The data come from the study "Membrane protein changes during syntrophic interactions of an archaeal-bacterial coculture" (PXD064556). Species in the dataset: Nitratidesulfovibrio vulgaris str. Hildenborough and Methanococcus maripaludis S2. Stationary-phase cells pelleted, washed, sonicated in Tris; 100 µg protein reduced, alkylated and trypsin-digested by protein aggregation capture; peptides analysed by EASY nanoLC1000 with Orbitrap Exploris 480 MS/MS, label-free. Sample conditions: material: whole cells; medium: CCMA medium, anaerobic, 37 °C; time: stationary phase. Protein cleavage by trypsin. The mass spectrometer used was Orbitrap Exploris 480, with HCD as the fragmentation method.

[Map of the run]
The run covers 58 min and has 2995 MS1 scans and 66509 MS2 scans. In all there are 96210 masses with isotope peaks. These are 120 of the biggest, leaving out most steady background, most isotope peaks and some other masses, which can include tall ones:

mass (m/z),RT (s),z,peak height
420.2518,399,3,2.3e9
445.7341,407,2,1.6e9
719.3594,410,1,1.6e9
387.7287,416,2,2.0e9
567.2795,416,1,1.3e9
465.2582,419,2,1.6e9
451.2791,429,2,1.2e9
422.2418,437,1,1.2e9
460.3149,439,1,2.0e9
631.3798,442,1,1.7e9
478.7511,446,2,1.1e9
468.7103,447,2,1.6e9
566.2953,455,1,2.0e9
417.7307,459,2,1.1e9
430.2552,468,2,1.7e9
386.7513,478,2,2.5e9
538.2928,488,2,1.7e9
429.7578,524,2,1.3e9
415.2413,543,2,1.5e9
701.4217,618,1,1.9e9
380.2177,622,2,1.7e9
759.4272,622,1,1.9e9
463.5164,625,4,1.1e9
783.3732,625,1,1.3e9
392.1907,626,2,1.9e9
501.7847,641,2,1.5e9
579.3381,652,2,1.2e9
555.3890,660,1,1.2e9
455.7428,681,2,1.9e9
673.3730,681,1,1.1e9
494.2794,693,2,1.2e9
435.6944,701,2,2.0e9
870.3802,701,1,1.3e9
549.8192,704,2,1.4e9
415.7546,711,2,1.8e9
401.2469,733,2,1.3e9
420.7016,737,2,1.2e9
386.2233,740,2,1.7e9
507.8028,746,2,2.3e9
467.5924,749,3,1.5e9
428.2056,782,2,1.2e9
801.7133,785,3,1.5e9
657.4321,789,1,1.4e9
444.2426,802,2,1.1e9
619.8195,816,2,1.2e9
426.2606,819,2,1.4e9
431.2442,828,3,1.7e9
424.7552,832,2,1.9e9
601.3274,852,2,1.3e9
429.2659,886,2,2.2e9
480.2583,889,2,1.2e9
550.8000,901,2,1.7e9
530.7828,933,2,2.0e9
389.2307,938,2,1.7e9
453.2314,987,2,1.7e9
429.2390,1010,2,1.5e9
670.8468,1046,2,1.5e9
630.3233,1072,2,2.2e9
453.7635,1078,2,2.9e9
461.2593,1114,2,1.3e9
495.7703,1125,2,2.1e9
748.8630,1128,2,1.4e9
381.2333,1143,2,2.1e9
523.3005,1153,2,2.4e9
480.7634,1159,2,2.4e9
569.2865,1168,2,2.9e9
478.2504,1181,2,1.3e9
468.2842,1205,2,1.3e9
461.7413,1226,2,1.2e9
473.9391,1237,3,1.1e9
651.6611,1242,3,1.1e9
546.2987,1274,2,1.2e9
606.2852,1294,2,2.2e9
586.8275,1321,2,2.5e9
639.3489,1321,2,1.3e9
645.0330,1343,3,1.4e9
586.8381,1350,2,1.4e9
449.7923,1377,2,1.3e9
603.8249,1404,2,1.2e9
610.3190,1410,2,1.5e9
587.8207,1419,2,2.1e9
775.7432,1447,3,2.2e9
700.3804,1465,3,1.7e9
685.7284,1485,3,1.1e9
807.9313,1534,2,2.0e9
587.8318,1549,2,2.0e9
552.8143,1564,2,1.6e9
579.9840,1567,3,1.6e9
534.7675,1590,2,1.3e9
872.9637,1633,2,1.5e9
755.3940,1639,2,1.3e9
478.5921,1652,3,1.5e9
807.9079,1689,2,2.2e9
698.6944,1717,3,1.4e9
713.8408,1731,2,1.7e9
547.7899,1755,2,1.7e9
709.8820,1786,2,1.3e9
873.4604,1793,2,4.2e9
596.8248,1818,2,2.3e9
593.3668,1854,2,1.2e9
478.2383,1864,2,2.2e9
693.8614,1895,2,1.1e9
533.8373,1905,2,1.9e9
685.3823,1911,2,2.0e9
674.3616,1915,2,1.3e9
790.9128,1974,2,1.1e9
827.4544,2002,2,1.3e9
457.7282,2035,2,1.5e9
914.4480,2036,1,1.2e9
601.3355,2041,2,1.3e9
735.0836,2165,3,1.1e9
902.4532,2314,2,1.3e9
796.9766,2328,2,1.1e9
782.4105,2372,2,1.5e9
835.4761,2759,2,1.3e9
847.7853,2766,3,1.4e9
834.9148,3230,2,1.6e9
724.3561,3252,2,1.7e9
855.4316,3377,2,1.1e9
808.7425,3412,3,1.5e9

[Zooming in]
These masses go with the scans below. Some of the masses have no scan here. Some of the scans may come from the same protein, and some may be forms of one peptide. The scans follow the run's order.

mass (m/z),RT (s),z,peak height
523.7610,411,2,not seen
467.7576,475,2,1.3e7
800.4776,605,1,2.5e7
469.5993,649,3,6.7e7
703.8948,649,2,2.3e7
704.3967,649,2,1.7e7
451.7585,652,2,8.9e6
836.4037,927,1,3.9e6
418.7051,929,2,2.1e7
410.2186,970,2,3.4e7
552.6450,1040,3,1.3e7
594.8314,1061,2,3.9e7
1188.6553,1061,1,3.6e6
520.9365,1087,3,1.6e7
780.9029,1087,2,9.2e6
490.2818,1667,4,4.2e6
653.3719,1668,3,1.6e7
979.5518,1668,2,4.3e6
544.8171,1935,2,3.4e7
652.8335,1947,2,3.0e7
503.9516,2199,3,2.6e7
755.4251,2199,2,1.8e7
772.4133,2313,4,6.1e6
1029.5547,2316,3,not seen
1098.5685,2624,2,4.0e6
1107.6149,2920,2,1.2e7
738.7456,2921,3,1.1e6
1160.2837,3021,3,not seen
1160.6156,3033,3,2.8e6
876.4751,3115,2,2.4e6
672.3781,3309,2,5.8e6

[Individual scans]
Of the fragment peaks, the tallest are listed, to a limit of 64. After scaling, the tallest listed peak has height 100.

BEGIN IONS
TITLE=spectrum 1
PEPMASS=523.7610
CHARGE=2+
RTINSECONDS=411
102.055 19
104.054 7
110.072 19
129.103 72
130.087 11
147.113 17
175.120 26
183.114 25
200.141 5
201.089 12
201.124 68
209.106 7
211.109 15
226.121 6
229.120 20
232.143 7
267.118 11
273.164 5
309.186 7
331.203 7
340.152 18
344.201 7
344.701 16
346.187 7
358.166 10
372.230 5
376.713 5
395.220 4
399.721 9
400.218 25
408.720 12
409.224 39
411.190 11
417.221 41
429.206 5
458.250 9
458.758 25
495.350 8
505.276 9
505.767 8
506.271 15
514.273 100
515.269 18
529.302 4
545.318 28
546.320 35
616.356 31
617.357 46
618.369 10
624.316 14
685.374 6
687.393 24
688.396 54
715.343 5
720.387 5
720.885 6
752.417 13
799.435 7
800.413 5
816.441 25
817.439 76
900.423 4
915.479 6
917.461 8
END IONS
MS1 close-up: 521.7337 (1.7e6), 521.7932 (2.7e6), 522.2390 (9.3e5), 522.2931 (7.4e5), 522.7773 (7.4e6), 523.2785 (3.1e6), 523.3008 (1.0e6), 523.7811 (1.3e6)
Candidate: MYKHDGPAK, probability 0.90
Ions assigned: imm M = 104.054; imm H = 110.072; y(1)-H2O = 129.103; y(1)-NH3 = 130.087; y(1) = 147.113; y(2)-H2O = 200.141; y(2)-NH3 = 201.124; a(2) = 267.118; y(4) = 372.230; y(7)^2 = 376.713; a(3) = 395.220; y(8)^2 = 458.250; y(6) = 624.316; y(7) = 752.417; b(8) = 900.423; y(8) = 915.479

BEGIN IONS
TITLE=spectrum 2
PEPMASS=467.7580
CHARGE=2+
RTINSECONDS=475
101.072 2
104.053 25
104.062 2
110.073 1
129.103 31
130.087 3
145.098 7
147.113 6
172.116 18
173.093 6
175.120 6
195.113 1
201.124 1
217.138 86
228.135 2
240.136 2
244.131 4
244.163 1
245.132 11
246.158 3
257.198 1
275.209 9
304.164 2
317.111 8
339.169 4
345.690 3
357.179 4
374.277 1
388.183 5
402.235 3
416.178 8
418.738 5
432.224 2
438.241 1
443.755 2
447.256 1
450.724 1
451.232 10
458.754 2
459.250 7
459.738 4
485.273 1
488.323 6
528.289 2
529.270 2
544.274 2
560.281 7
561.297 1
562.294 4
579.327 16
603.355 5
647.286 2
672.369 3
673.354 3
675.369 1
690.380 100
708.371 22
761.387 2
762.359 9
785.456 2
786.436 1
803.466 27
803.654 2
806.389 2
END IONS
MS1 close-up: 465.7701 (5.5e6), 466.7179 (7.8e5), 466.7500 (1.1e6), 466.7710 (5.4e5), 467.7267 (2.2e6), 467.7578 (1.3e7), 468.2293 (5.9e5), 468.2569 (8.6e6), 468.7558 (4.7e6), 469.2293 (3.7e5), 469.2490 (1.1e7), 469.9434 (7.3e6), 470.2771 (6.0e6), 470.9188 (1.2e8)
Candidate: MISDNVKK, probability 0.99
Ions assigned: imm M = 104.053; y(1)-H2O = 129.103; y(1)-NH3 = 130.087; y(1) = 147.113; int. IS = 201.124; a(2) = 217.138; b(2) = 245.132; y(2)-H2O = 257.198; y(2) = 275.209; int. SDN = 317.111; y(6)^2 = 345.690; y(3) = 374.277; y(7)^2 = 402.235; int. SDNV = 416.178; parent-H2O^2 = 458.754; y(4) = 488.323; y(5) = 603.355; y(6)-H2O = 672.369; y(6)-NH3 = 673.354; y(6) = 690.380; y(7)-H2O = 785.456; y(7)-NH3 = 786.436; y(7) = 803.466
Likely also present: TAAMQADAR/2 at m/z 467.73, with b(2) = 173.093; y(1) = 175.120; b(3) = 244.131; y(2) = 246.158; y(4) = 432.224; y(5) = 560.281; y(7) = 762.359

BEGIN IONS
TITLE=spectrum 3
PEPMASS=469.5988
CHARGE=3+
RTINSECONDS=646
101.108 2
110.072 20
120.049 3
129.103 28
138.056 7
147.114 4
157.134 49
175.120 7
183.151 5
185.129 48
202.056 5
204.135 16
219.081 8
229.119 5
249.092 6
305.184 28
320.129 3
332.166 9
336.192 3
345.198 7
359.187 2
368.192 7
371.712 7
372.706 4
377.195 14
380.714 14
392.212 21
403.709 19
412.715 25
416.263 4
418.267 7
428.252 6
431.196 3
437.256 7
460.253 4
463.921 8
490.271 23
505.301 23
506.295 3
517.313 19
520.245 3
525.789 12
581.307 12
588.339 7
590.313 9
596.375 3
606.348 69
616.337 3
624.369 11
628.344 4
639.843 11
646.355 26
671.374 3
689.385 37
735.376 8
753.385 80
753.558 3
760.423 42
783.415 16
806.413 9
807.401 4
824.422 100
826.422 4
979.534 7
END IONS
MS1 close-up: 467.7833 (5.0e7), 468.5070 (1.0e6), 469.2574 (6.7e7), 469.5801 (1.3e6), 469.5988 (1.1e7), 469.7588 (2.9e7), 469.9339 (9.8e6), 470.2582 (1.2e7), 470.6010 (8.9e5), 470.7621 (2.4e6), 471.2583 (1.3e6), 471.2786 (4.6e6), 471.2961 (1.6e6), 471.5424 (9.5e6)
Candidate: KVEAPVHETAGLR, probability 0.99
Ions assigned: a(1) = 101.108; imm H = 110.072; y(1) = 175.120; b(7)-NH3^2 = 372.706; y(7)^2 = 392.212; y(4) = 416.263; b(4) = 428.252; parent-NH3^3 = 463.921; y(9)^2 = 490.271; y(5) = 517.313; y(10)^2 = 525.789; y(11)-H2O^2 = 581.307; y(11)^2 = 590.313; a(6) = 596.375; b(6) = 624.369; y(6)-H2O = 628.344; y(12)^2 = 639.843; y(6) = 646.355; y(7) = 783.415; y(9) = 979.534
Likely also present: IAM[+15.9949]TSITGK/2 at m/z 469.26, with y(1) = 147.114; b(2) = 185.129; y(2) = 204.135; y(3) = 305.184; b(3) = 332.166; y(4) = 418.267; y(5) = 505.301; b(5) = 520.245; y(6) = 606.348; y(7) = 753.385; y(8) = 824.422

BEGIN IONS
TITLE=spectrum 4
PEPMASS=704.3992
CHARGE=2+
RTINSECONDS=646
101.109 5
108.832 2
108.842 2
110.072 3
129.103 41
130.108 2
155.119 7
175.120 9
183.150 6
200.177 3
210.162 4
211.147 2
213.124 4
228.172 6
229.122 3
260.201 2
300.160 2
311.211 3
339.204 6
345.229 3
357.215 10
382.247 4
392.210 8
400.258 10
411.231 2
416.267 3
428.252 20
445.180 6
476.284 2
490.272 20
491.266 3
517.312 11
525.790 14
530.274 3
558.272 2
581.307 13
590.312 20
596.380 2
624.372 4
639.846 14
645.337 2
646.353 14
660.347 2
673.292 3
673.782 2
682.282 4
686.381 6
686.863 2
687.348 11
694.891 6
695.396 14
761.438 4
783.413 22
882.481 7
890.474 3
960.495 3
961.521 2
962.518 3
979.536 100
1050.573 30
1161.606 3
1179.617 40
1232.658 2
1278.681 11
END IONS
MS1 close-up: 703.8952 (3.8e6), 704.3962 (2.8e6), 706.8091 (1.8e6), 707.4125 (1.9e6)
Candidate: KVEAPVHETAGLR with an M+1 precursor, probability 0.99
Ions assigned: a(1) = 101.109; imm H = 110.072; y(1) = 175.120; a(2) = 200.177; b(2)-H2O = 210.162; b(2)-NH3 = 211.147; b(2) = 228.172; b(3)-H2O = 339.204; y(3) = 345.229; b(3) = 357.215; y(7)^2 = 392.210; a(4) = 400.258; y(4) = 416.267; b(4) = 428.252; y(9)^2 = 490.272; y(5) = 517.312; y(10)^2 = 525.790; y(11)-H2O^2 = 581.307; y(11)^2 = 590.312; a(6) = 596.380; b(6) = 624.372; y(12)^2 = 639.846; y(6) = 646.353; parent-H2O^2 = 694.891; parent-H2O^2+i = 695.396; b(7) = 761.438; y(7) = 783.413; y(8) = 882.481; b(8) = 890.474; y(9)-H2O = 961.521; y(9)-NH3 = 962.518; y(9) = 979.536; y(10) = 1050.573; y(11)-H2O = 1161.606; y(11) = 1179.617; b(12) = 1232.658; y(12) = 1278.681

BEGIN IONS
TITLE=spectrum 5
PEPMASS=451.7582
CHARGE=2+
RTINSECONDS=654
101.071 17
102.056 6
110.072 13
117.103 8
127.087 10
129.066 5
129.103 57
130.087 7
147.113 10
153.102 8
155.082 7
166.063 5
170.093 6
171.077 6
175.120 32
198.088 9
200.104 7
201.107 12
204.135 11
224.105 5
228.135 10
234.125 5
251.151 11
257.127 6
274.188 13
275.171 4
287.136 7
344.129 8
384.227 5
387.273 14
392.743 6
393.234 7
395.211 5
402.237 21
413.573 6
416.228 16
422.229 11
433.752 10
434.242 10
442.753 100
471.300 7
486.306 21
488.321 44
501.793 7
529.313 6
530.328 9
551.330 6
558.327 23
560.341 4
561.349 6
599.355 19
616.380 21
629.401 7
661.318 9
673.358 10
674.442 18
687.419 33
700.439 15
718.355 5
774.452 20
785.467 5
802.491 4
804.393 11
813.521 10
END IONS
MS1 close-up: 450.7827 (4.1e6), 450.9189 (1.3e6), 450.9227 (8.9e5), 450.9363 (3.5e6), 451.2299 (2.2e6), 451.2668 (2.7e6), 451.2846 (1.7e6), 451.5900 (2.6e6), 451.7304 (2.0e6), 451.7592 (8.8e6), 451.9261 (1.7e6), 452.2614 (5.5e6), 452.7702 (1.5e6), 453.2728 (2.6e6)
Candidate: QSAQTLVR, probability 0.99
Ions assigned: a(1) = 101.071; y(1) = 175.120; b(2)-H2O = 198.088; int. AQ = 200.104; y(2) = 274.188; b(3) = 287.136; y(3) = 387.273; parent-H2O^2 = 442.753; y(4)-NH3 = 471.300; y(4) = 488.321; y(5)-NH3 = 599.355; y(5) = 616.380; y(6) = 687.419; y(7) = 774.452

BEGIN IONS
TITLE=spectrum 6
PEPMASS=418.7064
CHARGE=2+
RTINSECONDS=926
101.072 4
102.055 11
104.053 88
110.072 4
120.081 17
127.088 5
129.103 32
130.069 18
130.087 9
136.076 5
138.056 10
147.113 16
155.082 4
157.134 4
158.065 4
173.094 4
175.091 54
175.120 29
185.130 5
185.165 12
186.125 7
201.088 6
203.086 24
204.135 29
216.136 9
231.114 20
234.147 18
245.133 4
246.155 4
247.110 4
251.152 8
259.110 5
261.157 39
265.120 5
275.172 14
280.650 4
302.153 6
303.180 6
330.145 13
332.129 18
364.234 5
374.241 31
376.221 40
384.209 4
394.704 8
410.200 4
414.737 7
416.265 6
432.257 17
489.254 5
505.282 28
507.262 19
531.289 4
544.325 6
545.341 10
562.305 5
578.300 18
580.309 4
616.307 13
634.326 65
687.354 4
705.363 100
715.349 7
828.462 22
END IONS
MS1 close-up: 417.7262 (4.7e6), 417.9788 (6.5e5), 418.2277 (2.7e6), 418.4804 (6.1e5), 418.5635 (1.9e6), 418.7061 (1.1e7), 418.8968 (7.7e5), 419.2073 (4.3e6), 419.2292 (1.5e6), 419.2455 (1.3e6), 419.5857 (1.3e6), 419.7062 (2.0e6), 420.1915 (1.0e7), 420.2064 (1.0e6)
Candidate: MAEMLGGK, probability 0.99
Ions assigned: imm E = 102.055; imm M = 104.053; y(1)-H2O = 129.103; y(1)-NH3 = 130.087; y(1) = 147.113; int. AE-CO = 173.094; a(2) = 175.091; y(2)-H2O = 186.125; int. AE = 201.088; b(2) = 203.086; y(2) = 204.135; int. ML = 245.133; y(3) = 261.157; int. MLG = 302.153; b(3) = 332.129; y(4) = 374.241; y(5) = 505.282; y(6) = 634.326; y(7)-H2O = 687.354; y(7) = 705.363

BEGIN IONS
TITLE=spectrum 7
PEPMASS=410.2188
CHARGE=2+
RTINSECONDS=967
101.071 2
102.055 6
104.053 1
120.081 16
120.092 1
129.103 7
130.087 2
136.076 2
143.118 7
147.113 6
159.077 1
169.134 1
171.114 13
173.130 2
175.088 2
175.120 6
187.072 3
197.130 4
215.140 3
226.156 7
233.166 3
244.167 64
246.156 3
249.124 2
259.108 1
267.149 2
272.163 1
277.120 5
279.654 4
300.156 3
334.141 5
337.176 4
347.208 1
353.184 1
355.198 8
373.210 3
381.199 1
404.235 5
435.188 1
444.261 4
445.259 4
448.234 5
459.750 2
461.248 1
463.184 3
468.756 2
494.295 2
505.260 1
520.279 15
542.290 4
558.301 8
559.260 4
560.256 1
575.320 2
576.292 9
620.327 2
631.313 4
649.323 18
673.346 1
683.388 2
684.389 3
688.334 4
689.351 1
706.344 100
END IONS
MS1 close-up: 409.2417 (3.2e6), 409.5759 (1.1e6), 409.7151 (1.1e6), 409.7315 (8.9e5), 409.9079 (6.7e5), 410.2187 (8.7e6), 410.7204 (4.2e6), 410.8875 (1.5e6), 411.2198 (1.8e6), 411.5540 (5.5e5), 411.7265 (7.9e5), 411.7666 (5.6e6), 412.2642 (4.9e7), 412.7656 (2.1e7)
Candidate: LGEFEPK, probability 0.99
Ions assigned: imm E = 102.055; imm F = 120.081; y(1)-H2O = 129.103; y(1)-NH3 = 130.087; a(2) = 143.118; y(1) = 147.113; int. GE-CO = 159.077; b(2) = 171.114; int. GE = 187.072; y(2)-H2O = 226.156; y(2) = 244.167; int. EF-CO = 249.124; int. EF-H2O = 259.108; a(3) = 272.163; int. EF = 277.120; b(3) = 300.156; int. GEF = 334.141; y(3)-H2O = 355.198; y(3) = 373.210; int. GEFE = 463.184; y(4) = 520.279; y(5)-H2O = 631.313; y(5) = 649.323; y(6)-H2O = 688.334; y(6) = 706.344

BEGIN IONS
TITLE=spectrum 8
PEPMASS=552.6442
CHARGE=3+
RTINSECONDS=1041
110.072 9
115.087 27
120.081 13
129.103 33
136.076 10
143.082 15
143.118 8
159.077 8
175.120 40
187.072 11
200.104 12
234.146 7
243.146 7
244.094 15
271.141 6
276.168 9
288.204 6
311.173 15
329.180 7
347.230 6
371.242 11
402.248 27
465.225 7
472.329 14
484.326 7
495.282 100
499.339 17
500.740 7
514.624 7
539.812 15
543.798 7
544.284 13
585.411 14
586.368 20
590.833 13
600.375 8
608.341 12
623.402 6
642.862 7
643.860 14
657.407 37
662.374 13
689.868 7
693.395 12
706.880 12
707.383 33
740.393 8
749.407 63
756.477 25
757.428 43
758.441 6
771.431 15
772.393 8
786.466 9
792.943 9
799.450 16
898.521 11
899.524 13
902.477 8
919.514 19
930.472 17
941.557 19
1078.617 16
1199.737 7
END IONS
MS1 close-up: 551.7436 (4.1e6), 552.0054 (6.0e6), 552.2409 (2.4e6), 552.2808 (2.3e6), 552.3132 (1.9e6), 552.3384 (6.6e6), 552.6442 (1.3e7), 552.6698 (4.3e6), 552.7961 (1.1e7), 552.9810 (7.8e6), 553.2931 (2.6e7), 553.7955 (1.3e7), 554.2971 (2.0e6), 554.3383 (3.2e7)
Candidate: AAGAVAHHGNNALAILR, probability 0.99
Ions assigned: imm H = 110.072; a(2) = 115.087; b(2) = 143.082; y(1) = 175.120; b(3) = 200.104; a(4) = 243.146; b(4) = 271.141; y(2) = 288.204; y(4) = 472.329; b(11)^2 = 500.740; y(10)^2 = 539.812; y(5) = 585.411; y(11)^2 = 608.341; y(12)^2 = 643.860; y(13)^2 = 693.395; y(15)^2 = 757.428; b(9) = 772.393; y(16)^2 = 792.943; y(9) = 941.557; y(10) = 1078.617
Likely also present: ADGLSSEVISK/2 at m/z 553.29, with b(2) = 187.072; y(2) = 234.146; b(3) = 244.094; y(3) = 347.230; y(6) = 662.374; y(7) = 749.407; y(9) = 919.514

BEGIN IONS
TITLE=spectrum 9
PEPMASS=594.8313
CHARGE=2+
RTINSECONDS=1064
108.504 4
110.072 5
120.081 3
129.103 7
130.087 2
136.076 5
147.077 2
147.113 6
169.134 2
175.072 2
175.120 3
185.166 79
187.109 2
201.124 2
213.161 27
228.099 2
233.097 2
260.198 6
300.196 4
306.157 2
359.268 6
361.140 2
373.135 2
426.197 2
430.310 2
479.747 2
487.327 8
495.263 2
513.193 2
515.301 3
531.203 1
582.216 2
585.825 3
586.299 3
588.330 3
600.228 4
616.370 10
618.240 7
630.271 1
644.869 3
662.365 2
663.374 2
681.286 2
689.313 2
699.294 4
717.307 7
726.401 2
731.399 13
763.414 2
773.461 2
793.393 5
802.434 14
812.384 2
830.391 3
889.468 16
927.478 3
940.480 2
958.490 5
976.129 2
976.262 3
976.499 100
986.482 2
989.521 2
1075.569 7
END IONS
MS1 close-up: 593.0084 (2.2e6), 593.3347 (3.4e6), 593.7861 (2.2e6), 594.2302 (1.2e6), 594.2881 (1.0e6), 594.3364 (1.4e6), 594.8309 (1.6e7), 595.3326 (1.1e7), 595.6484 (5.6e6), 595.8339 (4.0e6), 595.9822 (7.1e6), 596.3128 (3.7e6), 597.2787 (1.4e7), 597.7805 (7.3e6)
Candidate: LVSSADEGAVLK, probability 0.99
Ions assigned: y(1)-H2O = 129.103; y(1)-NH3 = 130.087; int. SS-CO = 147.077; y(1) = 147.113; int. SS = 175.072; a(2) = 185.166; int. VS = 187.109; b(2) = 213.161; y(2) = 260.198; b(3) = 300.196; y(3) = 359.268; int. SSAD = 361.140; int. ADEG = 373.135; y(10)-H2O^2 = 479.747; y(5) = 487.327; parent-H2O^2 = 585.825; y(6) = 616.370; y(7) = 731.399; y(8) = 802.434; b(9)-H2O = 812.384; b(9) = 830.391; y(9) = 889.468; y(10)-H2O = 958.490; y(10) = 976.499; y(11) = 1075.569

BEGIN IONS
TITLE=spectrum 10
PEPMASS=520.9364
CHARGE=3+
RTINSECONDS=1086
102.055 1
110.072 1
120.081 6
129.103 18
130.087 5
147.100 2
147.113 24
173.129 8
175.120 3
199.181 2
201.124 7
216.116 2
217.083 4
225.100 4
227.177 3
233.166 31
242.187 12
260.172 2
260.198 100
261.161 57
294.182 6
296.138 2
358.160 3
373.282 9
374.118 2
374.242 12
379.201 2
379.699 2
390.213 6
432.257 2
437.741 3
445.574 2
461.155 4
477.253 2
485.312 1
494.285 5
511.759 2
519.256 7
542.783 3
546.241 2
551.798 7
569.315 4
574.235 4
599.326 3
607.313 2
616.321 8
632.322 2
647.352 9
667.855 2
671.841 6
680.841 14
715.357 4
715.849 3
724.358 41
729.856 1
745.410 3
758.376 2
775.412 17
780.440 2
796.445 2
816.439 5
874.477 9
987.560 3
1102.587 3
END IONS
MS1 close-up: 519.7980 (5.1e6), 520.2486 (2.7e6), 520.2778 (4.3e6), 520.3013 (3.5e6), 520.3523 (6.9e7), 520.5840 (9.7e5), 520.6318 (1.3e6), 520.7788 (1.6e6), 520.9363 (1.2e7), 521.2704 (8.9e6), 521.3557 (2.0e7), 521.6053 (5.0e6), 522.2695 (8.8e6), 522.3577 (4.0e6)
Candidate: LSEEDLVQKESQR, probability 0.99
Ions assigned: imm E = 102.055; a(2) = 173.129; y(1) = 175.120; b(2) = 201.124; int. EDL = 358.160; int. EED = 374.118; y(6)-H2O^2 = 379.201; y(6)-NH3^2 = 379.699; y(3) = 390.213; y(7)^2 = 437.741; int. SEED = 461.155; y(8)^2 = 494.285; y(4) = 519.256; a(5) = 546.241; y(9)^2 = 551.798; b(5) = 574.235; y(10)-H2O^2 = 607.313; y(10)^2 = 616.321; y(5) = 647.352; y(11)-H2O^2 = 671.841; y(11)^2 = 680.841; y(12)-H2O^2 = 715.357; y(12)-NH3^2 = 715.849; y(12)^2 = 724.358; y(6)-NH3 = 758.376; y(6) = 775.412; y(7) = 874.477; y(8) = 987.560; y(9) = 1102.587

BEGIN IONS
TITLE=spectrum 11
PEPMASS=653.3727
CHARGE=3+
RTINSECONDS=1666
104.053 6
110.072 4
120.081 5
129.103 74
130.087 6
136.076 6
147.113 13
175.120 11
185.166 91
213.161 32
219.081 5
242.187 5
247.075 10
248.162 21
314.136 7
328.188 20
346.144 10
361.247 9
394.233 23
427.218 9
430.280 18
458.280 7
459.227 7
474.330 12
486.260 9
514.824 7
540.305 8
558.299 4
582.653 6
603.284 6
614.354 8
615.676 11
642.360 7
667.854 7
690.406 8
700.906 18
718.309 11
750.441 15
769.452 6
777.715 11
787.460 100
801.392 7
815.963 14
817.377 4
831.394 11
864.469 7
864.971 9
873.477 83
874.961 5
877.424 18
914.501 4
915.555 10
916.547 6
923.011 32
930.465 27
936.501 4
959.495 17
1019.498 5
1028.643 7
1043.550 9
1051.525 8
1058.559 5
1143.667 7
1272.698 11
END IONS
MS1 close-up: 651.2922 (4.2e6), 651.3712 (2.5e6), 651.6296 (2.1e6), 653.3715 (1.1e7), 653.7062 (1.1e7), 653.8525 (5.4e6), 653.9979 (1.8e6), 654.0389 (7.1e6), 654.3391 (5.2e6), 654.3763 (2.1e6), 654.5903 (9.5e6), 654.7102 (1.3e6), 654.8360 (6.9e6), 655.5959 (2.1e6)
Candidate: IVDMVKEDLKPTDILTK, probability 0.99
Ions assigned: imm M = 104.053; y(1)-H2O = 129.103; y(1)-NH3 = 130.087; y(1) = 147.113; a(2) = 185.166; b(2) = 213.161; int. DM-CO = 219.081; int. LK = 242.187; int. DM = 247.075; y(2) = 248.162; int. PTD = 314.136; b(3) = 328.188; int. VDM = 346.144; y(3) = 361.247; y(7)^2 = 394.233; int. PTDI = 427.218; y(8)^2 = 458.280; b(4) = 459.227; y(4) = 474.330; int. KEDL = 486.260; y(9)^2 = 514.824; int. PTDIL = 540.305; b(5) = 558.299; y(15)^3 = 582.653; y(16)^3 = 615.676; y(6) = 690.406; y(12)^2 = 700.906; y(13)^2 = 750.441; y(7)-H2O = 769.452; y(7) = 787.460; y(14)^2 = 815.963; y(15)-H2O^2 = 864.469; y(15)-H2O^2+i = 864.971; y(15)^2 = 873.477; y(16)-NH3^2 = 914.501; y(8) = 915.555; y(16)^2 = 923.011; b(8) = 930.465; y(9) = 1028.643; b(9) = 1043.550; y(10) = 1143.667
Likely also present: VRDFFPDAALR/2 at m/z 653.85, with y(1) = 175.120; y(4) = 430.280; y(6) = 642.360; b(7) = 877.424; y(8) = 936.501; b(9) = 1019.498; y(9) = 1051.525

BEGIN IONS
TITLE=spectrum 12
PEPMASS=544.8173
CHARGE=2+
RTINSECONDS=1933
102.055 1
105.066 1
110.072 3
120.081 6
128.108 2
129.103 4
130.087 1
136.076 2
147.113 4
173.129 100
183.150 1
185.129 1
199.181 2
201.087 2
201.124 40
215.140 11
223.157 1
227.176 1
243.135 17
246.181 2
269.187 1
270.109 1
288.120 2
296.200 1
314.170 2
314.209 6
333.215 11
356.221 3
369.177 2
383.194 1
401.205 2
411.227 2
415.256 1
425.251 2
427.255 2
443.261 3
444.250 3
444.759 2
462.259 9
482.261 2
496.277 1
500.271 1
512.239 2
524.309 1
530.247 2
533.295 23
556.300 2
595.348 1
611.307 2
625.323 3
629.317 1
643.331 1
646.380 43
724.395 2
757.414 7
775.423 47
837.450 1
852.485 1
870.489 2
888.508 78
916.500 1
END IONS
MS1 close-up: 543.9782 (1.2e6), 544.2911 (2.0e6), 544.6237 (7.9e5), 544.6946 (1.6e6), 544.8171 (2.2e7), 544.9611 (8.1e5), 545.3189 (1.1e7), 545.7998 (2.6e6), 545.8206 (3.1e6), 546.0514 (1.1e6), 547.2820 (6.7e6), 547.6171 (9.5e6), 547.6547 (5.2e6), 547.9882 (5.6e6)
Candidate: SILEIAESVK, probability 0.50; SLLEIAESVK, probability 0.50
Ions assigned under the best match: imm E = 102.055; y(1)-H2O = 129.103; y(1)-NH3 = 130.087; y(1) = 147.113; a(2) = 173.129; int. IA = 185.129; int. IL-CO = 199.181; int. AE = 201.087; b(2) = 201.124; int. LE-CO = 215.140; int. IL = 227.176; int. LE = 243.135; y(2) = 246.181; int. AES-H2O = 270.109; int. AES = 288.120; b(3)-H2O = 296.200; int. EIA = 314.170; b(3) = 314.209; y(3) = 333.215; int. ILE = 356.221; int. IAES = 401.205; int. LEIA = 427.255; y(4)-H2O = 444.250; y(8)^2 = 444.759; y(4) = 462.259; y(5) = 533.295; y(6) = 646.380; y(7)-H2O = 757.414; y(7) = 775.423; y(8)-H2O = 870.489; y(8) = 888.508

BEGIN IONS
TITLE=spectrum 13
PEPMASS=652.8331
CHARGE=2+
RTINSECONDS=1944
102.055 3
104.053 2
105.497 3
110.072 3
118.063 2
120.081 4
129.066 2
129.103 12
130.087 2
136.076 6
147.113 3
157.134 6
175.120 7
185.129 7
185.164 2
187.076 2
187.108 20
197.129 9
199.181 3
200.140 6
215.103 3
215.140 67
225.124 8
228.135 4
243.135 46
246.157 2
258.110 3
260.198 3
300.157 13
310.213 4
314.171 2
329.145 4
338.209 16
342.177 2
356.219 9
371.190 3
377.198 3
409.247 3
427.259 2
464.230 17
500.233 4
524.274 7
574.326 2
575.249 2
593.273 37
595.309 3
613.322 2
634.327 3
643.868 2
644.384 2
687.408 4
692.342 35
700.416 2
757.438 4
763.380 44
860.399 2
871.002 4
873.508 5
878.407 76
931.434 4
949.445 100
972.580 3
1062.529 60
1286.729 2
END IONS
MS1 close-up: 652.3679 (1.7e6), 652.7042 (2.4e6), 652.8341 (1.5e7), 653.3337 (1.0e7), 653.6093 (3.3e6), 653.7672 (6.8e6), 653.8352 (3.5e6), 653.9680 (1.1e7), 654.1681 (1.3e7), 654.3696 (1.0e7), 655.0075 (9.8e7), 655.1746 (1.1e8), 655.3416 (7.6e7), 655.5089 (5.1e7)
Candidate: EIIADAVESMAR, probability 0.99
Ions assigned: a(1) = 102.055; imm M = 104.053; int. IA-CO = 157.134; y(1) = 175.120; int. IA = 185.129; a(2) = 215.140; b(2)-H2O = 225.124; b(2) = 243.135; y(2) = 246.157; int. ADA = 258.110; int. IAD = 300.157; b(3)-H2O = 338.209; b(3) = 356.219; y(3) = 377.198; b(4)-H2O = 409.247; b(4) = 427.259; y(4) = 464.230; b(5)-H2O = 524.274; y(5) = 593.273; b(6)-H2O = 595.309; b(6) = 613.322; y(6) = 692.342; y(7) = 763.380; y(8)-H2O = 860.399; y(8) = 878.407; y(9)-H2O = 931.434; y(9) = 949.445; y(10) = 1062.529
Likely also present: DVNINIGEKVSVLNAEIK/3 at m/z 652.37, with y(1) = 147.113; b(2) = 215.103; y(2) = 260.198; b(3) = 329.145; y(6) = 687.408; y(8) = 873.508; y(9) = 972.580; y(12) = 1286.729

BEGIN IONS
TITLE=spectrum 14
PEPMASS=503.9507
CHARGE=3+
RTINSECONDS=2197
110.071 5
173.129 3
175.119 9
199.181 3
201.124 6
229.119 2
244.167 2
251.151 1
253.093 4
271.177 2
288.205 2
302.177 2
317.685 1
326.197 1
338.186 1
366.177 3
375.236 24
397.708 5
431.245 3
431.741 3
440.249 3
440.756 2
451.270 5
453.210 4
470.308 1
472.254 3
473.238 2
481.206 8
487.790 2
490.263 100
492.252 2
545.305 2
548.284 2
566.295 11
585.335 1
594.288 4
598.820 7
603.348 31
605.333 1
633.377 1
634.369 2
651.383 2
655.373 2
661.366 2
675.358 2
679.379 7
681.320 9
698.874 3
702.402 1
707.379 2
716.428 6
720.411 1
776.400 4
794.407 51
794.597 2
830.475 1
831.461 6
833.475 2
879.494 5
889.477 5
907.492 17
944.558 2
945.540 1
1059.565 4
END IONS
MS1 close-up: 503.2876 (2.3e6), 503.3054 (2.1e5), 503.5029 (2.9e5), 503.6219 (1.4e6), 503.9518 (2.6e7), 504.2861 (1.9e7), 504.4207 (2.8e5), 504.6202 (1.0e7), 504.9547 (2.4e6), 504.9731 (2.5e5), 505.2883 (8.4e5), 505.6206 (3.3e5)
Candidate: LSIHDIDLIDSLR, probability 0.99
Ions assigned: imm H = 110.071; a(2) = 173.129; y(1) = 175.119; b(2) = 201.124; int. DI = 229.119; int. IH = 251.151; int. HD = 253.093; y(2)-NH3 = 271.177; y(2) = 288.205; y(5)^2 = 302.177; int. SIH = 338.186; int. IHD = 366.177; y(3) = 375.236; b(7)^2 = 397.708; b(4) = 451.270; int. SIHD = 453.210; y(4)-H2O = 472.254; y(4)-NH3 = 473.238; int. HDID = 481.206; y(4) = 490.263; b(5)-H2O = 548.284; b(5) = 566.295; y(5)-H2O = 585.335; y(10)^2 = 598.820; y(5) = 603.348; a(6) = 651.383; b(6)-H2O = 661.366; b(6) = 679.379; y(12)^2 = 698.874; y(6) = 716.428; b(7)-H2O = 776.400; b(7) = 794.407; y(7) = 831.461; a(8) = 879.494; b(8)-H2O = 889.477; b(8) = 907.492; y(9) = 1059.565

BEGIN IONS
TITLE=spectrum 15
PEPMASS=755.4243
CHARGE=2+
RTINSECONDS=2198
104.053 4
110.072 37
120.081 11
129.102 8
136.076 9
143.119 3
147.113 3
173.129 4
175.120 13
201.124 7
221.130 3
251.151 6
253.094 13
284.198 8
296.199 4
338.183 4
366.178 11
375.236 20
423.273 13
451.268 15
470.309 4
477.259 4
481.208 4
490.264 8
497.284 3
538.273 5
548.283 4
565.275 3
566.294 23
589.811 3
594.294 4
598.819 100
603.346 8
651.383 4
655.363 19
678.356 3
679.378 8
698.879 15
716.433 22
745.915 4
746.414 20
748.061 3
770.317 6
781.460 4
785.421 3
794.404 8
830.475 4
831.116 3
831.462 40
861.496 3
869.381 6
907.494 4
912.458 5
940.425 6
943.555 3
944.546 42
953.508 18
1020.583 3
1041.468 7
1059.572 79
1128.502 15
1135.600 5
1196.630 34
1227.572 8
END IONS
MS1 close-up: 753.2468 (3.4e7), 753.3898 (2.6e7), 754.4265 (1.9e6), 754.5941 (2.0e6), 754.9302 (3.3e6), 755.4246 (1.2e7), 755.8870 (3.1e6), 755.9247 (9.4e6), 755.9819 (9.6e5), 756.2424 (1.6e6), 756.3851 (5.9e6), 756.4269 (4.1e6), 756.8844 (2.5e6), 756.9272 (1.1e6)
Same neutral mass as scan 14, in a different charge state and at about the same time. Shared peaks include that scan's y(3), y(4), y(5), y(6), y(7), y(9), y(10)^2 and y(12)^2.
Candidate: LSIHDIDLIDSLR, probability 0.99
Ions assigned: imm H = 110.072; a(2) = 173.129; y(1) = 175.120; b(2) = 201.124; int. IH = 251.151; int. HD = 253.094; b(3)-H2O = 296.199; int. SIH = 338.183; int. IHD = 366.178; y(3) = 375.236; a(4) = 423.273; b(4) = 451.268; int. HDID = 481.208; y(4) = 490.264; b(5)-H2O = 548.283; b(5) = 566.294; y(10)-H2O^2 = 589.811; y(10)^2 = 598.819; y(5) = 603.346; a(6) = 651.383; y(11)^2 = 655.363; b(6) = 679.378; y(12)^2 = 698.879; y(6) = 716.433; parent-H2O^2 = 746.414; b(7) = 794.404; y(7) = 831.462; b(8) = 907.494; y(8) = 944.546; b(9) = 1020.583; y(9) = 1059.572; b(10) = 1135.600; y(10) = 1196.630
Likely also present: AGALDHLATLLEQR/2 at m/z 754.43, with b(6) = 565.275; b(7) = 678.356; y(7) = 830.475; y(8) = 943.555

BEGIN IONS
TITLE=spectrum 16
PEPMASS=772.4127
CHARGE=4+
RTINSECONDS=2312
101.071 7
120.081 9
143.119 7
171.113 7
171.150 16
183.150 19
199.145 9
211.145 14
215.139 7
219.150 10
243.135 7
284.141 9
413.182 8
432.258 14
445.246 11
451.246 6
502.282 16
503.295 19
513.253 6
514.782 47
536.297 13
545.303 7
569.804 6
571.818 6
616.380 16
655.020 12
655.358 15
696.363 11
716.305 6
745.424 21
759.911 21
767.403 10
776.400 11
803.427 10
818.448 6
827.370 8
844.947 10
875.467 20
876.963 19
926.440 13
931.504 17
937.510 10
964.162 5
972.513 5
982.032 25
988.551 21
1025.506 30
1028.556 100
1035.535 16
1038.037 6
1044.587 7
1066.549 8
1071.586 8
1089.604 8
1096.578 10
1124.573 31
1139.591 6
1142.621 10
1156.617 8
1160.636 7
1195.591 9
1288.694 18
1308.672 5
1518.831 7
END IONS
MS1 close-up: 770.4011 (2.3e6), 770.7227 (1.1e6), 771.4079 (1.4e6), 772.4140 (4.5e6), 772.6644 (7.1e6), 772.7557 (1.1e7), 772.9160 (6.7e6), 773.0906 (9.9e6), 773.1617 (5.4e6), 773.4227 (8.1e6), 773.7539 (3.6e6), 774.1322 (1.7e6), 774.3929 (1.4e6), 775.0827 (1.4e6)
Candidate: VVASDRPDGGAVPIFSPILEEGLAGHPVMR, probability 0.90
Ions assigned: imm F = 120.081; a(2) = 171.150; b(2) = 199.145; y(4)-NH3^2 = 243.135; int. PIFS = 445.246; y(4) = 502.282; b(11)^2 = 513.253; y(18)^3 = 655.020; y(18)^3+i = 655.358; y(6) = 696.363; y(14)^2 = 759.911; y(7) = 767.403; b(16)-NH3^2 = 776.400; y(15)^2 = 803.427; y(16)^2 = 876.963; y(9) = 937.510; y(18)^2 = 982.032; b(11) = 1025.506; y(10) = 1066.549; a(12) = 1096.578; b(12) = 1124.573; y(11) = 1195.591; y(12) = 1308.672
Likely also present: VAPEHLEVLTAQPWELAGSLR/3 at m/z 772.75, with b(2) = 171.113; y(4) = 432.258; y(5) = 503.295; y(6) = 616.380; y(7) = 745.424; b(8) = 875.467; y(8) = 931.504; b(9) = 988.551; y(9) = 1028.556; b(10) = 1089.604; y(10) = 1156.617; b(11) = 1160.636; b(12) = 1288.694

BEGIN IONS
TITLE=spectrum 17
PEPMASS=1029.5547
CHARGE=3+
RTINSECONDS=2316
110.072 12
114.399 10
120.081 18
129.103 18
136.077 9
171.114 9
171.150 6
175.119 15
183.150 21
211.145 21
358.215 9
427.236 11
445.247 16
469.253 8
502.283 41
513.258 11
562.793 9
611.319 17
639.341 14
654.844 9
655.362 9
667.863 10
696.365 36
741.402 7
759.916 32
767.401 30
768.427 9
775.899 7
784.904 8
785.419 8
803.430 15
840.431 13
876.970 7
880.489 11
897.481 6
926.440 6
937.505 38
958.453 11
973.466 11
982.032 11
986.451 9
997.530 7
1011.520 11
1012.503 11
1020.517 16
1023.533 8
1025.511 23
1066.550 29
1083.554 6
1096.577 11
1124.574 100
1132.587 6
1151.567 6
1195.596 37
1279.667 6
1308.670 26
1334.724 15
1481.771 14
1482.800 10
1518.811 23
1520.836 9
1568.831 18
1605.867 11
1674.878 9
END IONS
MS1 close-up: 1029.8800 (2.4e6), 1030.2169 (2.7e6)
Same neutral mass as scan 16, at another charge and at about the same time. Shared peaks include that scan's y(9), y(10), y(11), y(12), y(14)^2, y(15)^2, y(16)^2 and y(18)^2.
Candidate: VVASDRPDGGAVPIFSPILEEGLAGHPVMR, probability 0.90
Ions assigned: imm H = 110.072; imm F = 120.081; int. VA = 171.114; a(2) = 171.150; y(1) = 175.119; int. PI-CO = 183.150; int. PI = 211.145; int. PIF = 358.215; int. PIFS = 445.247; y(9)^2 = 469.253; y(4) = 502.283; b(11)^2 = 513.258; b(12)^2 = 562.793; b(13)^2 = 611.319; y(5) = 639.341; y(12)^2 = 654.844; b(14)^2 = 667.863; y(6) = 696.365; b(15)^2 = 741.402; y(14)^2 = 759.916; y(7) = 767.401; b(16)-H2O^2 = 775.899; b(16)^2 = 784.904; y(15)^2 = 803.430; b(8) = 840.431; y(16)^2 = 876.970; y(8) = 880.489; y(9) = 937.505; y(18)^2 = 982.032; parent-H2O^3 = 1023.533; b(11) = 1025.511; y(10) = 1066.550; a(12) = 1096.577; b(12) = 1124.574; y(11) = 1195.596; y(12) = 1308.670; b(14) = 1334.724; b(15) = 1481.771; y(14) = 1518.811; b(16) = 1568.831; y(15) = 1605.867

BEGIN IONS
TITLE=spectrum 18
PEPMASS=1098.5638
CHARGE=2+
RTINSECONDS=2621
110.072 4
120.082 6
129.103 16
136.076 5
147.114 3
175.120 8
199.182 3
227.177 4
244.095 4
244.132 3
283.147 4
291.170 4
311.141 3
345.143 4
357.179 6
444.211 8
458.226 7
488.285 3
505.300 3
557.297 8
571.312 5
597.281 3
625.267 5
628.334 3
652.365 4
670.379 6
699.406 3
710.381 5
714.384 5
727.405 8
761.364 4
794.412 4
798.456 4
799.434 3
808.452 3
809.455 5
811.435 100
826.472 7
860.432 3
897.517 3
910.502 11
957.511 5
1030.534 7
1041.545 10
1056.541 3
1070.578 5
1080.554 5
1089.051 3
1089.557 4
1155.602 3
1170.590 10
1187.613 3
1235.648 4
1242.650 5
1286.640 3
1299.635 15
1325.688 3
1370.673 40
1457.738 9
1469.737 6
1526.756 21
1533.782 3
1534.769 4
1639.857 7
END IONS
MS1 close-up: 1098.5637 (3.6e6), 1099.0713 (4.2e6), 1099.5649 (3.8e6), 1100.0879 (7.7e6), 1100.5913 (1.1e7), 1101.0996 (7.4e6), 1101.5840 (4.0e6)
Candidate: VTNELLGVAEEMVPPEEALR, probability 0.90
Ions assigned: y(1) = 175.120; int. LL-CO = 199.182; int. LL = 227.177; int. NE = 244.095; int. TNE = 345.143; int. NEL = 357.179; b(4) = 444.211; int. TNEL = 458.226; y(4) = 488.285; b(5) = 557.297; b(6)-H2O = 652.365; b(6) = 670.379; a(7) = 699.406; b(7)-NH3 = 710.381; y(6) = 714.384; b(7) = 727.405; y(7)-NH3 = 794.412; b(8)-H2O = 808.452; b(8)-NH3 = 809.455; y(7) = 811.435; b(8) = 826.472; b(9) = 897.517; y(8) = 910.502; y(9) = 1041.545; parent-H2O^2 = 1089.557; b(11) = 1155.602; y(10) = 1170.590; b(12) = 1286.640; y(11) = 1299.635; y(12) = 1370.673; y(13) = 1469.737; y(14) = 1526.756; y(15) = 1639.857

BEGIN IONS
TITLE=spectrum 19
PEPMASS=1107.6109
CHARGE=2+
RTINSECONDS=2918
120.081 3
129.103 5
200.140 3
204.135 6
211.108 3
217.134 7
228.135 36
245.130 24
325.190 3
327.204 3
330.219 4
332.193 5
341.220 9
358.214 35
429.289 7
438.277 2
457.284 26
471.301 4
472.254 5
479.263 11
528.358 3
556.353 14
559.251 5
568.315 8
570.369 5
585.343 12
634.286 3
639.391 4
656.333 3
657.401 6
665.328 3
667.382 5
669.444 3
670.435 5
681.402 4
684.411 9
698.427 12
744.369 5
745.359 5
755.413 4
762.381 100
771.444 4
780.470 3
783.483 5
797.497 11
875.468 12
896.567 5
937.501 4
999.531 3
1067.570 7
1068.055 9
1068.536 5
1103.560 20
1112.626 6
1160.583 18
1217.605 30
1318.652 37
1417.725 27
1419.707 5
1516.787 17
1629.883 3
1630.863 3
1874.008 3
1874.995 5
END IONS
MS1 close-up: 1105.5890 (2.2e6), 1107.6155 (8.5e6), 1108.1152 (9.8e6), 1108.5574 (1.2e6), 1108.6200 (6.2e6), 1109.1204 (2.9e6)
Candidate: LNIPFIVVTGGPMLPGEFQGK, probability 0.99
Ions assigned: imm F = 120.081; y(1)-H2O = 129.103; a(2) = 200.140; y(2) = 204.135; b(2)-NH3 = 211.108; int. PF-CO = 217.134; b(2) = 228.135; int. PF = 245.130; int. NIP = 325.190; y(3) = 332.193; b(3) = 341.220; int. IPF = 358.214; b(4) = 438.277; int. PFIV = 457.284; int. IPFI = 471.301; y(4) = 479.263; int. PFIVV = 556.353; int. PGEFQ = 559.251; b(5)-NH3 = 568.315; b(5) = 585.343; int. PFIVVT = 657.401; y(6) = 665.328; a(6) = 670.435; b(6)-NH3 = 681.402; b(6) = 698.427; y(7)-H2O = 744.369; y(7)-NH3 = 745.359; y(7) = 762.381; b(7)-NH3 = 780.470; b(7) = 797.497; y(8) = 875.468; b(8) = 896.567; y(18)^2 = 937.501; y(10) = 1103.560; y(11) = 1160.583; y(12) = 1217.605; y(13) = 1318.652; y(14) = 1417.725; y(15) = 1516.787; y(16) = 1629.883; y(18) = 1874.008

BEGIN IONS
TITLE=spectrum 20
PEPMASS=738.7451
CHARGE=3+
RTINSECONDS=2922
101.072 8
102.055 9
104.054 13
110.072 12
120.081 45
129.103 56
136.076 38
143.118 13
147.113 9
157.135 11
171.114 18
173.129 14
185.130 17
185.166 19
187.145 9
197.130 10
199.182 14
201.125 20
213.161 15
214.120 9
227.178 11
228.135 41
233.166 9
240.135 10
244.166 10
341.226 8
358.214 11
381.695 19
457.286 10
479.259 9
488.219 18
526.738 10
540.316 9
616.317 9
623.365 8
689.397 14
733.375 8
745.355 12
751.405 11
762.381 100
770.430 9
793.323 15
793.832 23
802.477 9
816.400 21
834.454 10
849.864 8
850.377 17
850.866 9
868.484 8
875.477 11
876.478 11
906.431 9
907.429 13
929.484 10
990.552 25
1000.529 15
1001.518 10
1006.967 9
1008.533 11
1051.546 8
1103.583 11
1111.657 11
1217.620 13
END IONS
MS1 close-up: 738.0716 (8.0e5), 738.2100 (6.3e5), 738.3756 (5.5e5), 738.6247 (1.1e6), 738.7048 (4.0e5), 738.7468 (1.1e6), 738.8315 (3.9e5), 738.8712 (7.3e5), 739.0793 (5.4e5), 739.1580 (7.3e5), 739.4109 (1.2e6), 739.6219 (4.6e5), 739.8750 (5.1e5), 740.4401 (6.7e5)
Same neutral mass as scan 19, in a different charge state and at about the same time. Recurring here: that scan's b(2), y(4), y(7), y(8) and y(12).
Candidate: LNIPFIVVTGGPMLPGEFQGK, probability 0.90
Ions assigned: imm Q = 101.072; imm E = 102.055; imm M = 104.054; imm F = 120.081; y(1)-H2O = 129.103; y(1) = 147.113; b(2) = 228.135; y(4)^2 = 240.135; int. IPF = 358.214; y(7)^2 = 381.695; int. PFIV = 457.286; y(4) = 479.259; y(7)-NH3 = 745.355; y(7) = 762.381; y(8) = 875.477; y(8)+i = 876.478; b(11) = 1111.657; y(12) = 1217.620

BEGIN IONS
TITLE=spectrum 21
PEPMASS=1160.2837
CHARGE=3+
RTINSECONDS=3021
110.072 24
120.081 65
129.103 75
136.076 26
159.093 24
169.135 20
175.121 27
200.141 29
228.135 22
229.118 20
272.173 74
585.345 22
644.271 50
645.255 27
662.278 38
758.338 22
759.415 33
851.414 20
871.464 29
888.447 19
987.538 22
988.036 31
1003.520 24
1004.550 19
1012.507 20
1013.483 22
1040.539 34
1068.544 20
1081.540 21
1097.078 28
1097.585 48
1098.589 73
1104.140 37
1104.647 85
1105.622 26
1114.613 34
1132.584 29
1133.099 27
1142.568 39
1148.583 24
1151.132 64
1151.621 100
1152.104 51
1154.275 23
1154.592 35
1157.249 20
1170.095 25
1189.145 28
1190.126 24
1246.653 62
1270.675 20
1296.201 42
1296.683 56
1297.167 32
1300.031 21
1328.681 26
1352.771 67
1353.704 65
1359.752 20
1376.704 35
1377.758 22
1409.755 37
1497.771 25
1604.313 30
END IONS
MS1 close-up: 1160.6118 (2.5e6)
Candidate: EAFENAILVDLALGGSTNTTLHIPAIANEIENK, probability 0.90
Ions assigned: imm H = 110.072; imm F = 120.081; y(1)-H2O = 129.103; int. LGG = 228.135; b(6)-H2O = 644.271; b(6)-NH3 = 645.255; b(6) = 662.278; b(7)-NH3 = 758.338; b(8) = 888.447; y(19)-NH3^2 = 1003.520; y(20)^2 = 1040.539; y(21)^2 = 1097.078; y(21)^2+i = 1097.585; y(10) = 1098.589; parent-H2O^3 = 1154.275; parent-NH3^3 = 1154.592; y(23)^2 = 1189.145; y(24)^2 = 1246.653; y(25)^2 = 1296.201

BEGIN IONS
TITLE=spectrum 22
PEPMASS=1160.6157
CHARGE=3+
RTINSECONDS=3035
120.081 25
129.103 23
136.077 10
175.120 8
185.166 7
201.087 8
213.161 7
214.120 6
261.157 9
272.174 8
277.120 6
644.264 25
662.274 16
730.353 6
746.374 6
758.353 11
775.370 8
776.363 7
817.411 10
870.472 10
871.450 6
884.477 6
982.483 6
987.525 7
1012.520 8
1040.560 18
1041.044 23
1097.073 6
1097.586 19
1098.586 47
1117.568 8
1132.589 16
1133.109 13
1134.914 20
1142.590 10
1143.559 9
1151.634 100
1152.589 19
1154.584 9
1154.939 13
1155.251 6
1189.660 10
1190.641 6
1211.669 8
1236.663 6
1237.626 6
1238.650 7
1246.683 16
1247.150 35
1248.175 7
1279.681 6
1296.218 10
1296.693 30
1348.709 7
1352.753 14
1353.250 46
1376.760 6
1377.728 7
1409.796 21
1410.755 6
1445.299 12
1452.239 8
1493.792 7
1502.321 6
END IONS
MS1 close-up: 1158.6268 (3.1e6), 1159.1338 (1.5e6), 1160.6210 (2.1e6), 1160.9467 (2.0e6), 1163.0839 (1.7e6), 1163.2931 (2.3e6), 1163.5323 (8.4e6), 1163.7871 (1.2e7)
Compared with scan 21, this peptide measures about 1.00 Da heavier. Shared peaks include scan 21's b(6) and y(10). Shifted by that mass, divided by the ion's charge: scan 21's y(20)^2 to 1041.044, y(21)^2 to 1097.586, y(23)^2 to 1189.660, y(24)^2 to 1247.150, y(25)^2 to 1296.693.
Candidate: EAFENAILVDLALGGSTN[+0.9840]TTLHIPAIANEIENK, probability 0.85
Ions assigned: imm F = 120.081; y(1)-H2O = 129.103; int. LV-CO = 185.166; b(2) = 201.087; int. LV = 213.161; y(2) = 261.157; int. FE = 277.120; b(6)-H2O = 644.264; b(6) = 662.274; y(6) = 746.374; b(7)-NH3 = 758.353; b(7) = 775.370; y(7) = 817.411; b(9) = 987.525; y(19)^2 = 1012.520; y(20)^2 = 1041.044; y(21)^2 = 1097.586; y(10) = 1098.586; y(22)^2 = 1133.109; parent-H2O^3 = 1154.584; parent-NH3^3 = 1154.939; y(23)^2 = 1189.660; y(11) = 1211.669; y(24)-NH3^2 = 1238.650; y(24)^2 = 1247.150; y(25)^2 = 1296.693; y(12) = 1348.709; y(26)^2 = 1353.250; y(27)^2 = 1409.796; y(28)^2 = 1445.299; y(29)-NH3^2 = 1493.792; y(29)^2 = 1502.321

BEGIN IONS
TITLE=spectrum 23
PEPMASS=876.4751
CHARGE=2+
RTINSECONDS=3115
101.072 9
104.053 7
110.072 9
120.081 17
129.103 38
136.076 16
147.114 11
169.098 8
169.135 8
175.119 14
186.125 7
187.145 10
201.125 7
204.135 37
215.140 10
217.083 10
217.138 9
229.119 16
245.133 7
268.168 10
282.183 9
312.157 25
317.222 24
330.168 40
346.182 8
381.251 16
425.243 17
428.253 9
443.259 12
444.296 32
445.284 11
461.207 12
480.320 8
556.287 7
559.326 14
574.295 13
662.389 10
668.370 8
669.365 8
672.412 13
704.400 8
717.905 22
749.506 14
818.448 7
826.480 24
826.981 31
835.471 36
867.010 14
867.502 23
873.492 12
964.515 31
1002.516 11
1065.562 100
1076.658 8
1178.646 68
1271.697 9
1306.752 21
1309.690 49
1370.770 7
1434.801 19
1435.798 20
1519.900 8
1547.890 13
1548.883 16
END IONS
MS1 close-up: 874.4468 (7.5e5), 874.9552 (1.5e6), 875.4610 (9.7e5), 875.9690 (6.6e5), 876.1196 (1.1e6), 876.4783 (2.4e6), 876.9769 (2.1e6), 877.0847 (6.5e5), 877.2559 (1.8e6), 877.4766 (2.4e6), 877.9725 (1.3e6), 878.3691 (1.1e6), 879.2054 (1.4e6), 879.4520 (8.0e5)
Candidate: LDTLMLTEYIDGVLR, probability 0.99
Ions assigned: imm M = 104.053; imm Y = 136.076; y(1) = 175.119; int. TL-CO = 187.145; a(2) = 201.125; int. TL = 215.140; int. DT = 217.083; int. LM-CO = 217.138; b(2) = 229.119; int. LM = 245.133; b(3)-H2O = 312.157; b(3) = 330.168; int. TLM = 346.182; b(4)-H2O = 425.243; y(4) = 444.296; int. DTLM = 461.207; b(5)-H2O = 556.287; y(5) = 559.326; b(5) = 574.295; b(6)-H2O = 669.365; y(6) = 672.412; y(7)-NH3 = 818.448; y(7) = 835.471; y(8) = 964.515; y(9) = 1065.562; y(10) = 1178.646; y(11) = 1309.690

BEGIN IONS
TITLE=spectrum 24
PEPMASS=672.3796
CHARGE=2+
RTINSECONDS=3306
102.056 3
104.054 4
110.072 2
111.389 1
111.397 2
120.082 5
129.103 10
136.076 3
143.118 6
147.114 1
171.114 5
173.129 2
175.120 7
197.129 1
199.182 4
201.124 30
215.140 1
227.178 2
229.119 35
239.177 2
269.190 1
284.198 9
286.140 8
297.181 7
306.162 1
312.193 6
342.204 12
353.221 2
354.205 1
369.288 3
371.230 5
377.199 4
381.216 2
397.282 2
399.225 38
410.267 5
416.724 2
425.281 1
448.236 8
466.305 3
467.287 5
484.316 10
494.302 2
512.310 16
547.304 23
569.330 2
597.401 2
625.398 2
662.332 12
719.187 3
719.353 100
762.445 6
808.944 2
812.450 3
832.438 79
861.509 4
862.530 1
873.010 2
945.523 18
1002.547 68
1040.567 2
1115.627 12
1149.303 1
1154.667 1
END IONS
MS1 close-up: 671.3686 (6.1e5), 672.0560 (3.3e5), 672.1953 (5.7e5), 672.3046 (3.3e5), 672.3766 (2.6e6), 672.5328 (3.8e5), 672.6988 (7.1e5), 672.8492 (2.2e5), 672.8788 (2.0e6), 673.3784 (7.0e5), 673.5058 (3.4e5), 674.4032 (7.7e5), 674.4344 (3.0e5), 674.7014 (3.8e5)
Candidate: DLLGLLGDVAAMR, probability 0.99
Ions assigned: imm M = 104.054; int. LG-CO = 143.118; int. LG = 171.114; y(1) = 175.120; int. LL-CO = 199.182; a(2) = 201.124; int. LL = 227.178; b(2) = 229.119; int. LLG = 284.198; int. LGD = 286.140; y(2) = 306.162; b(3) = 342.204; a(4) = 371.230; y(3) = 377.199; b(4)-H2O = 381.216; int. LLGL = 397.282; b(4) = 399.225; y(8)^2 = 416.724; y(4) = 448.236; a(5) = 484.316; b(5)-H2O = 494.302; b(5) = 512.310; y(5) = 547.304; a(6) = 597.401; b(6) = 625.398; y(6) = 662.332; y(7) = 719.353; y(8) = 832.438; y(9) = 945.523; y(10) = 1002.547; y(11) = 1115.627

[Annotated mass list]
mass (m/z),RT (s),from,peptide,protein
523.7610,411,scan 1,MYKHDGPAK,ilvD
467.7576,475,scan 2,MISDNVKK,ilvD
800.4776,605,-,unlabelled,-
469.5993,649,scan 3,KVEAPVHETAGLR,ilvD
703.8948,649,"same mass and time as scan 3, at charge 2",KVEAPVHETAGLR,ilvD
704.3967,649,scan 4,KVEAPVHETAGLR with an M+1 precursor,ilvD
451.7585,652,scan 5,QSAQTLVR,GAF domain-containing protein (Q728W5)
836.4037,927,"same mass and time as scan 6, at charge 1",MAEMLGGK,"Hydrogenase expression/formation protein, putative (Q72AS2)"
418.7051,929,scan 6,MAEMLGGK,"Hydrogenase expression/formation protein, putative (Q72AS2)"
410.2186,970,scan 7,LGEFEPK,ilvD
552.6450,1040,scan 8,AAGAVAHHGNNALAILR,GAF domain-containing protein (Q728W5)
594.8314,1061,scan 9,LVSSADEGAVLK,ilvD
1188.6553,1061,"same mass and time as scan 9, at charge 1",LVSSADEGAVLK,ilvD
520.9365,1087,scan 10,LSEEDLVQKESQR,"Hydrogenase expression/formation protein, putative (Q72AS2)"
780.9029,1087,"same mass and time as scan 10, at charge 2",LSEEDLVQKESQR,"Hydrogenase expression/formation protein, putative (Q72AS2)"
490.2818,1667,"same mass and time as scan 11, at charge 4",IVDMVKEDLKPTDILTK,ilvD
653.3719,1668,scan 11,IVDMVKEDLKPTDILTK,ilvD
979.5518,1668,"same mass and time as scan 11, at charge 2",IVDMVKEDLKPTDILTK,ilvD
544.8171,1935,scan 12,SILEIAESVK (I or L uncertain),ilvD
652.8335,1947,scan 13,EIIADAVESMAR,ilvD
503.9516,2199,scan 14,LSIHDIDLIDSLR,"Hydrogenase expression/formation protein, putative (Q72AS2)"
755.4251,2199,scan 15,LSIHDIDLIDSLR,"Hydrogenase expression/formation protein, putative (Q72AS2)"
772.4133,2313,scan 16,VVASDRPDGGAVPIFSPILEEGLAGHPVMR,GAF domain-containing protein (Q728W5)
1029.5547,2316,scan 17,VVASDRPDGGAVPIFSPILEEGLAGHPVMR,GAF domain-containing protein (Q728W5)
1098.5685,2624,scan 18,VTNELLGVAEEMVPPEEALR,GAF domain-containing protein (Q728W5)
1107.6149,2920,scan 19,LNIPFIVVTGGPMLPGEFQGK,ilvD
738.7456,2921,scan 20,LNIPFIVVTGGPMLPGEFQGK,ilvD
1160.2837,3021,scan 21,EAFENAILVDLALGGSTNTTLHIPAIANEIENK,ilvD
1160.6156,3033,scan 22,EAFENAILVDLALGGSTN[+0.9840]TTLHIPAIANEIENK,ilvD
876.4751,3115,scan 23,LDTLMLTEYIDGVLR,GAF domain-containing protein (Q728W5)
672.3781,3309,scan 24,DLLGLLGDVAAMR,GAF domain-containing protein (Q728W5)

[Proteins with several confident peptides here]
- Scans 1, 2, 3, 4, 7, 9, 11, 12, 13, 19, 20, 21 and 22: 10 peptides of Dihydroxy-acid dehydratase (ilvD, Q6M0F3, Methanococcus maripaludis). These scans cover residues 1-8, 95-106, 133-153, 235-284, 342-351, 360-372, 394-402, 521-527 and 539-550 of its 550 residues.
- Scans 5, 8, 16, 17, 18, 23 and 24: 6 peptides of GAF domain-containing protein (DVU_2487, Q728W5, Nitratidesulfovibrio vulgaris). These scans cover residues 81-93, 102-129, 149-178, 274-290 and 341-355 of its 395 residues.
- Scans 6, 10, 14 and 15: 3 peptides of Hydrogenase expression/formation protein, putative (DVU_1919, Q72AS2, Nitratidesulfovibrio vulgaris). These scans cover residues 76-109 of its 156 residues.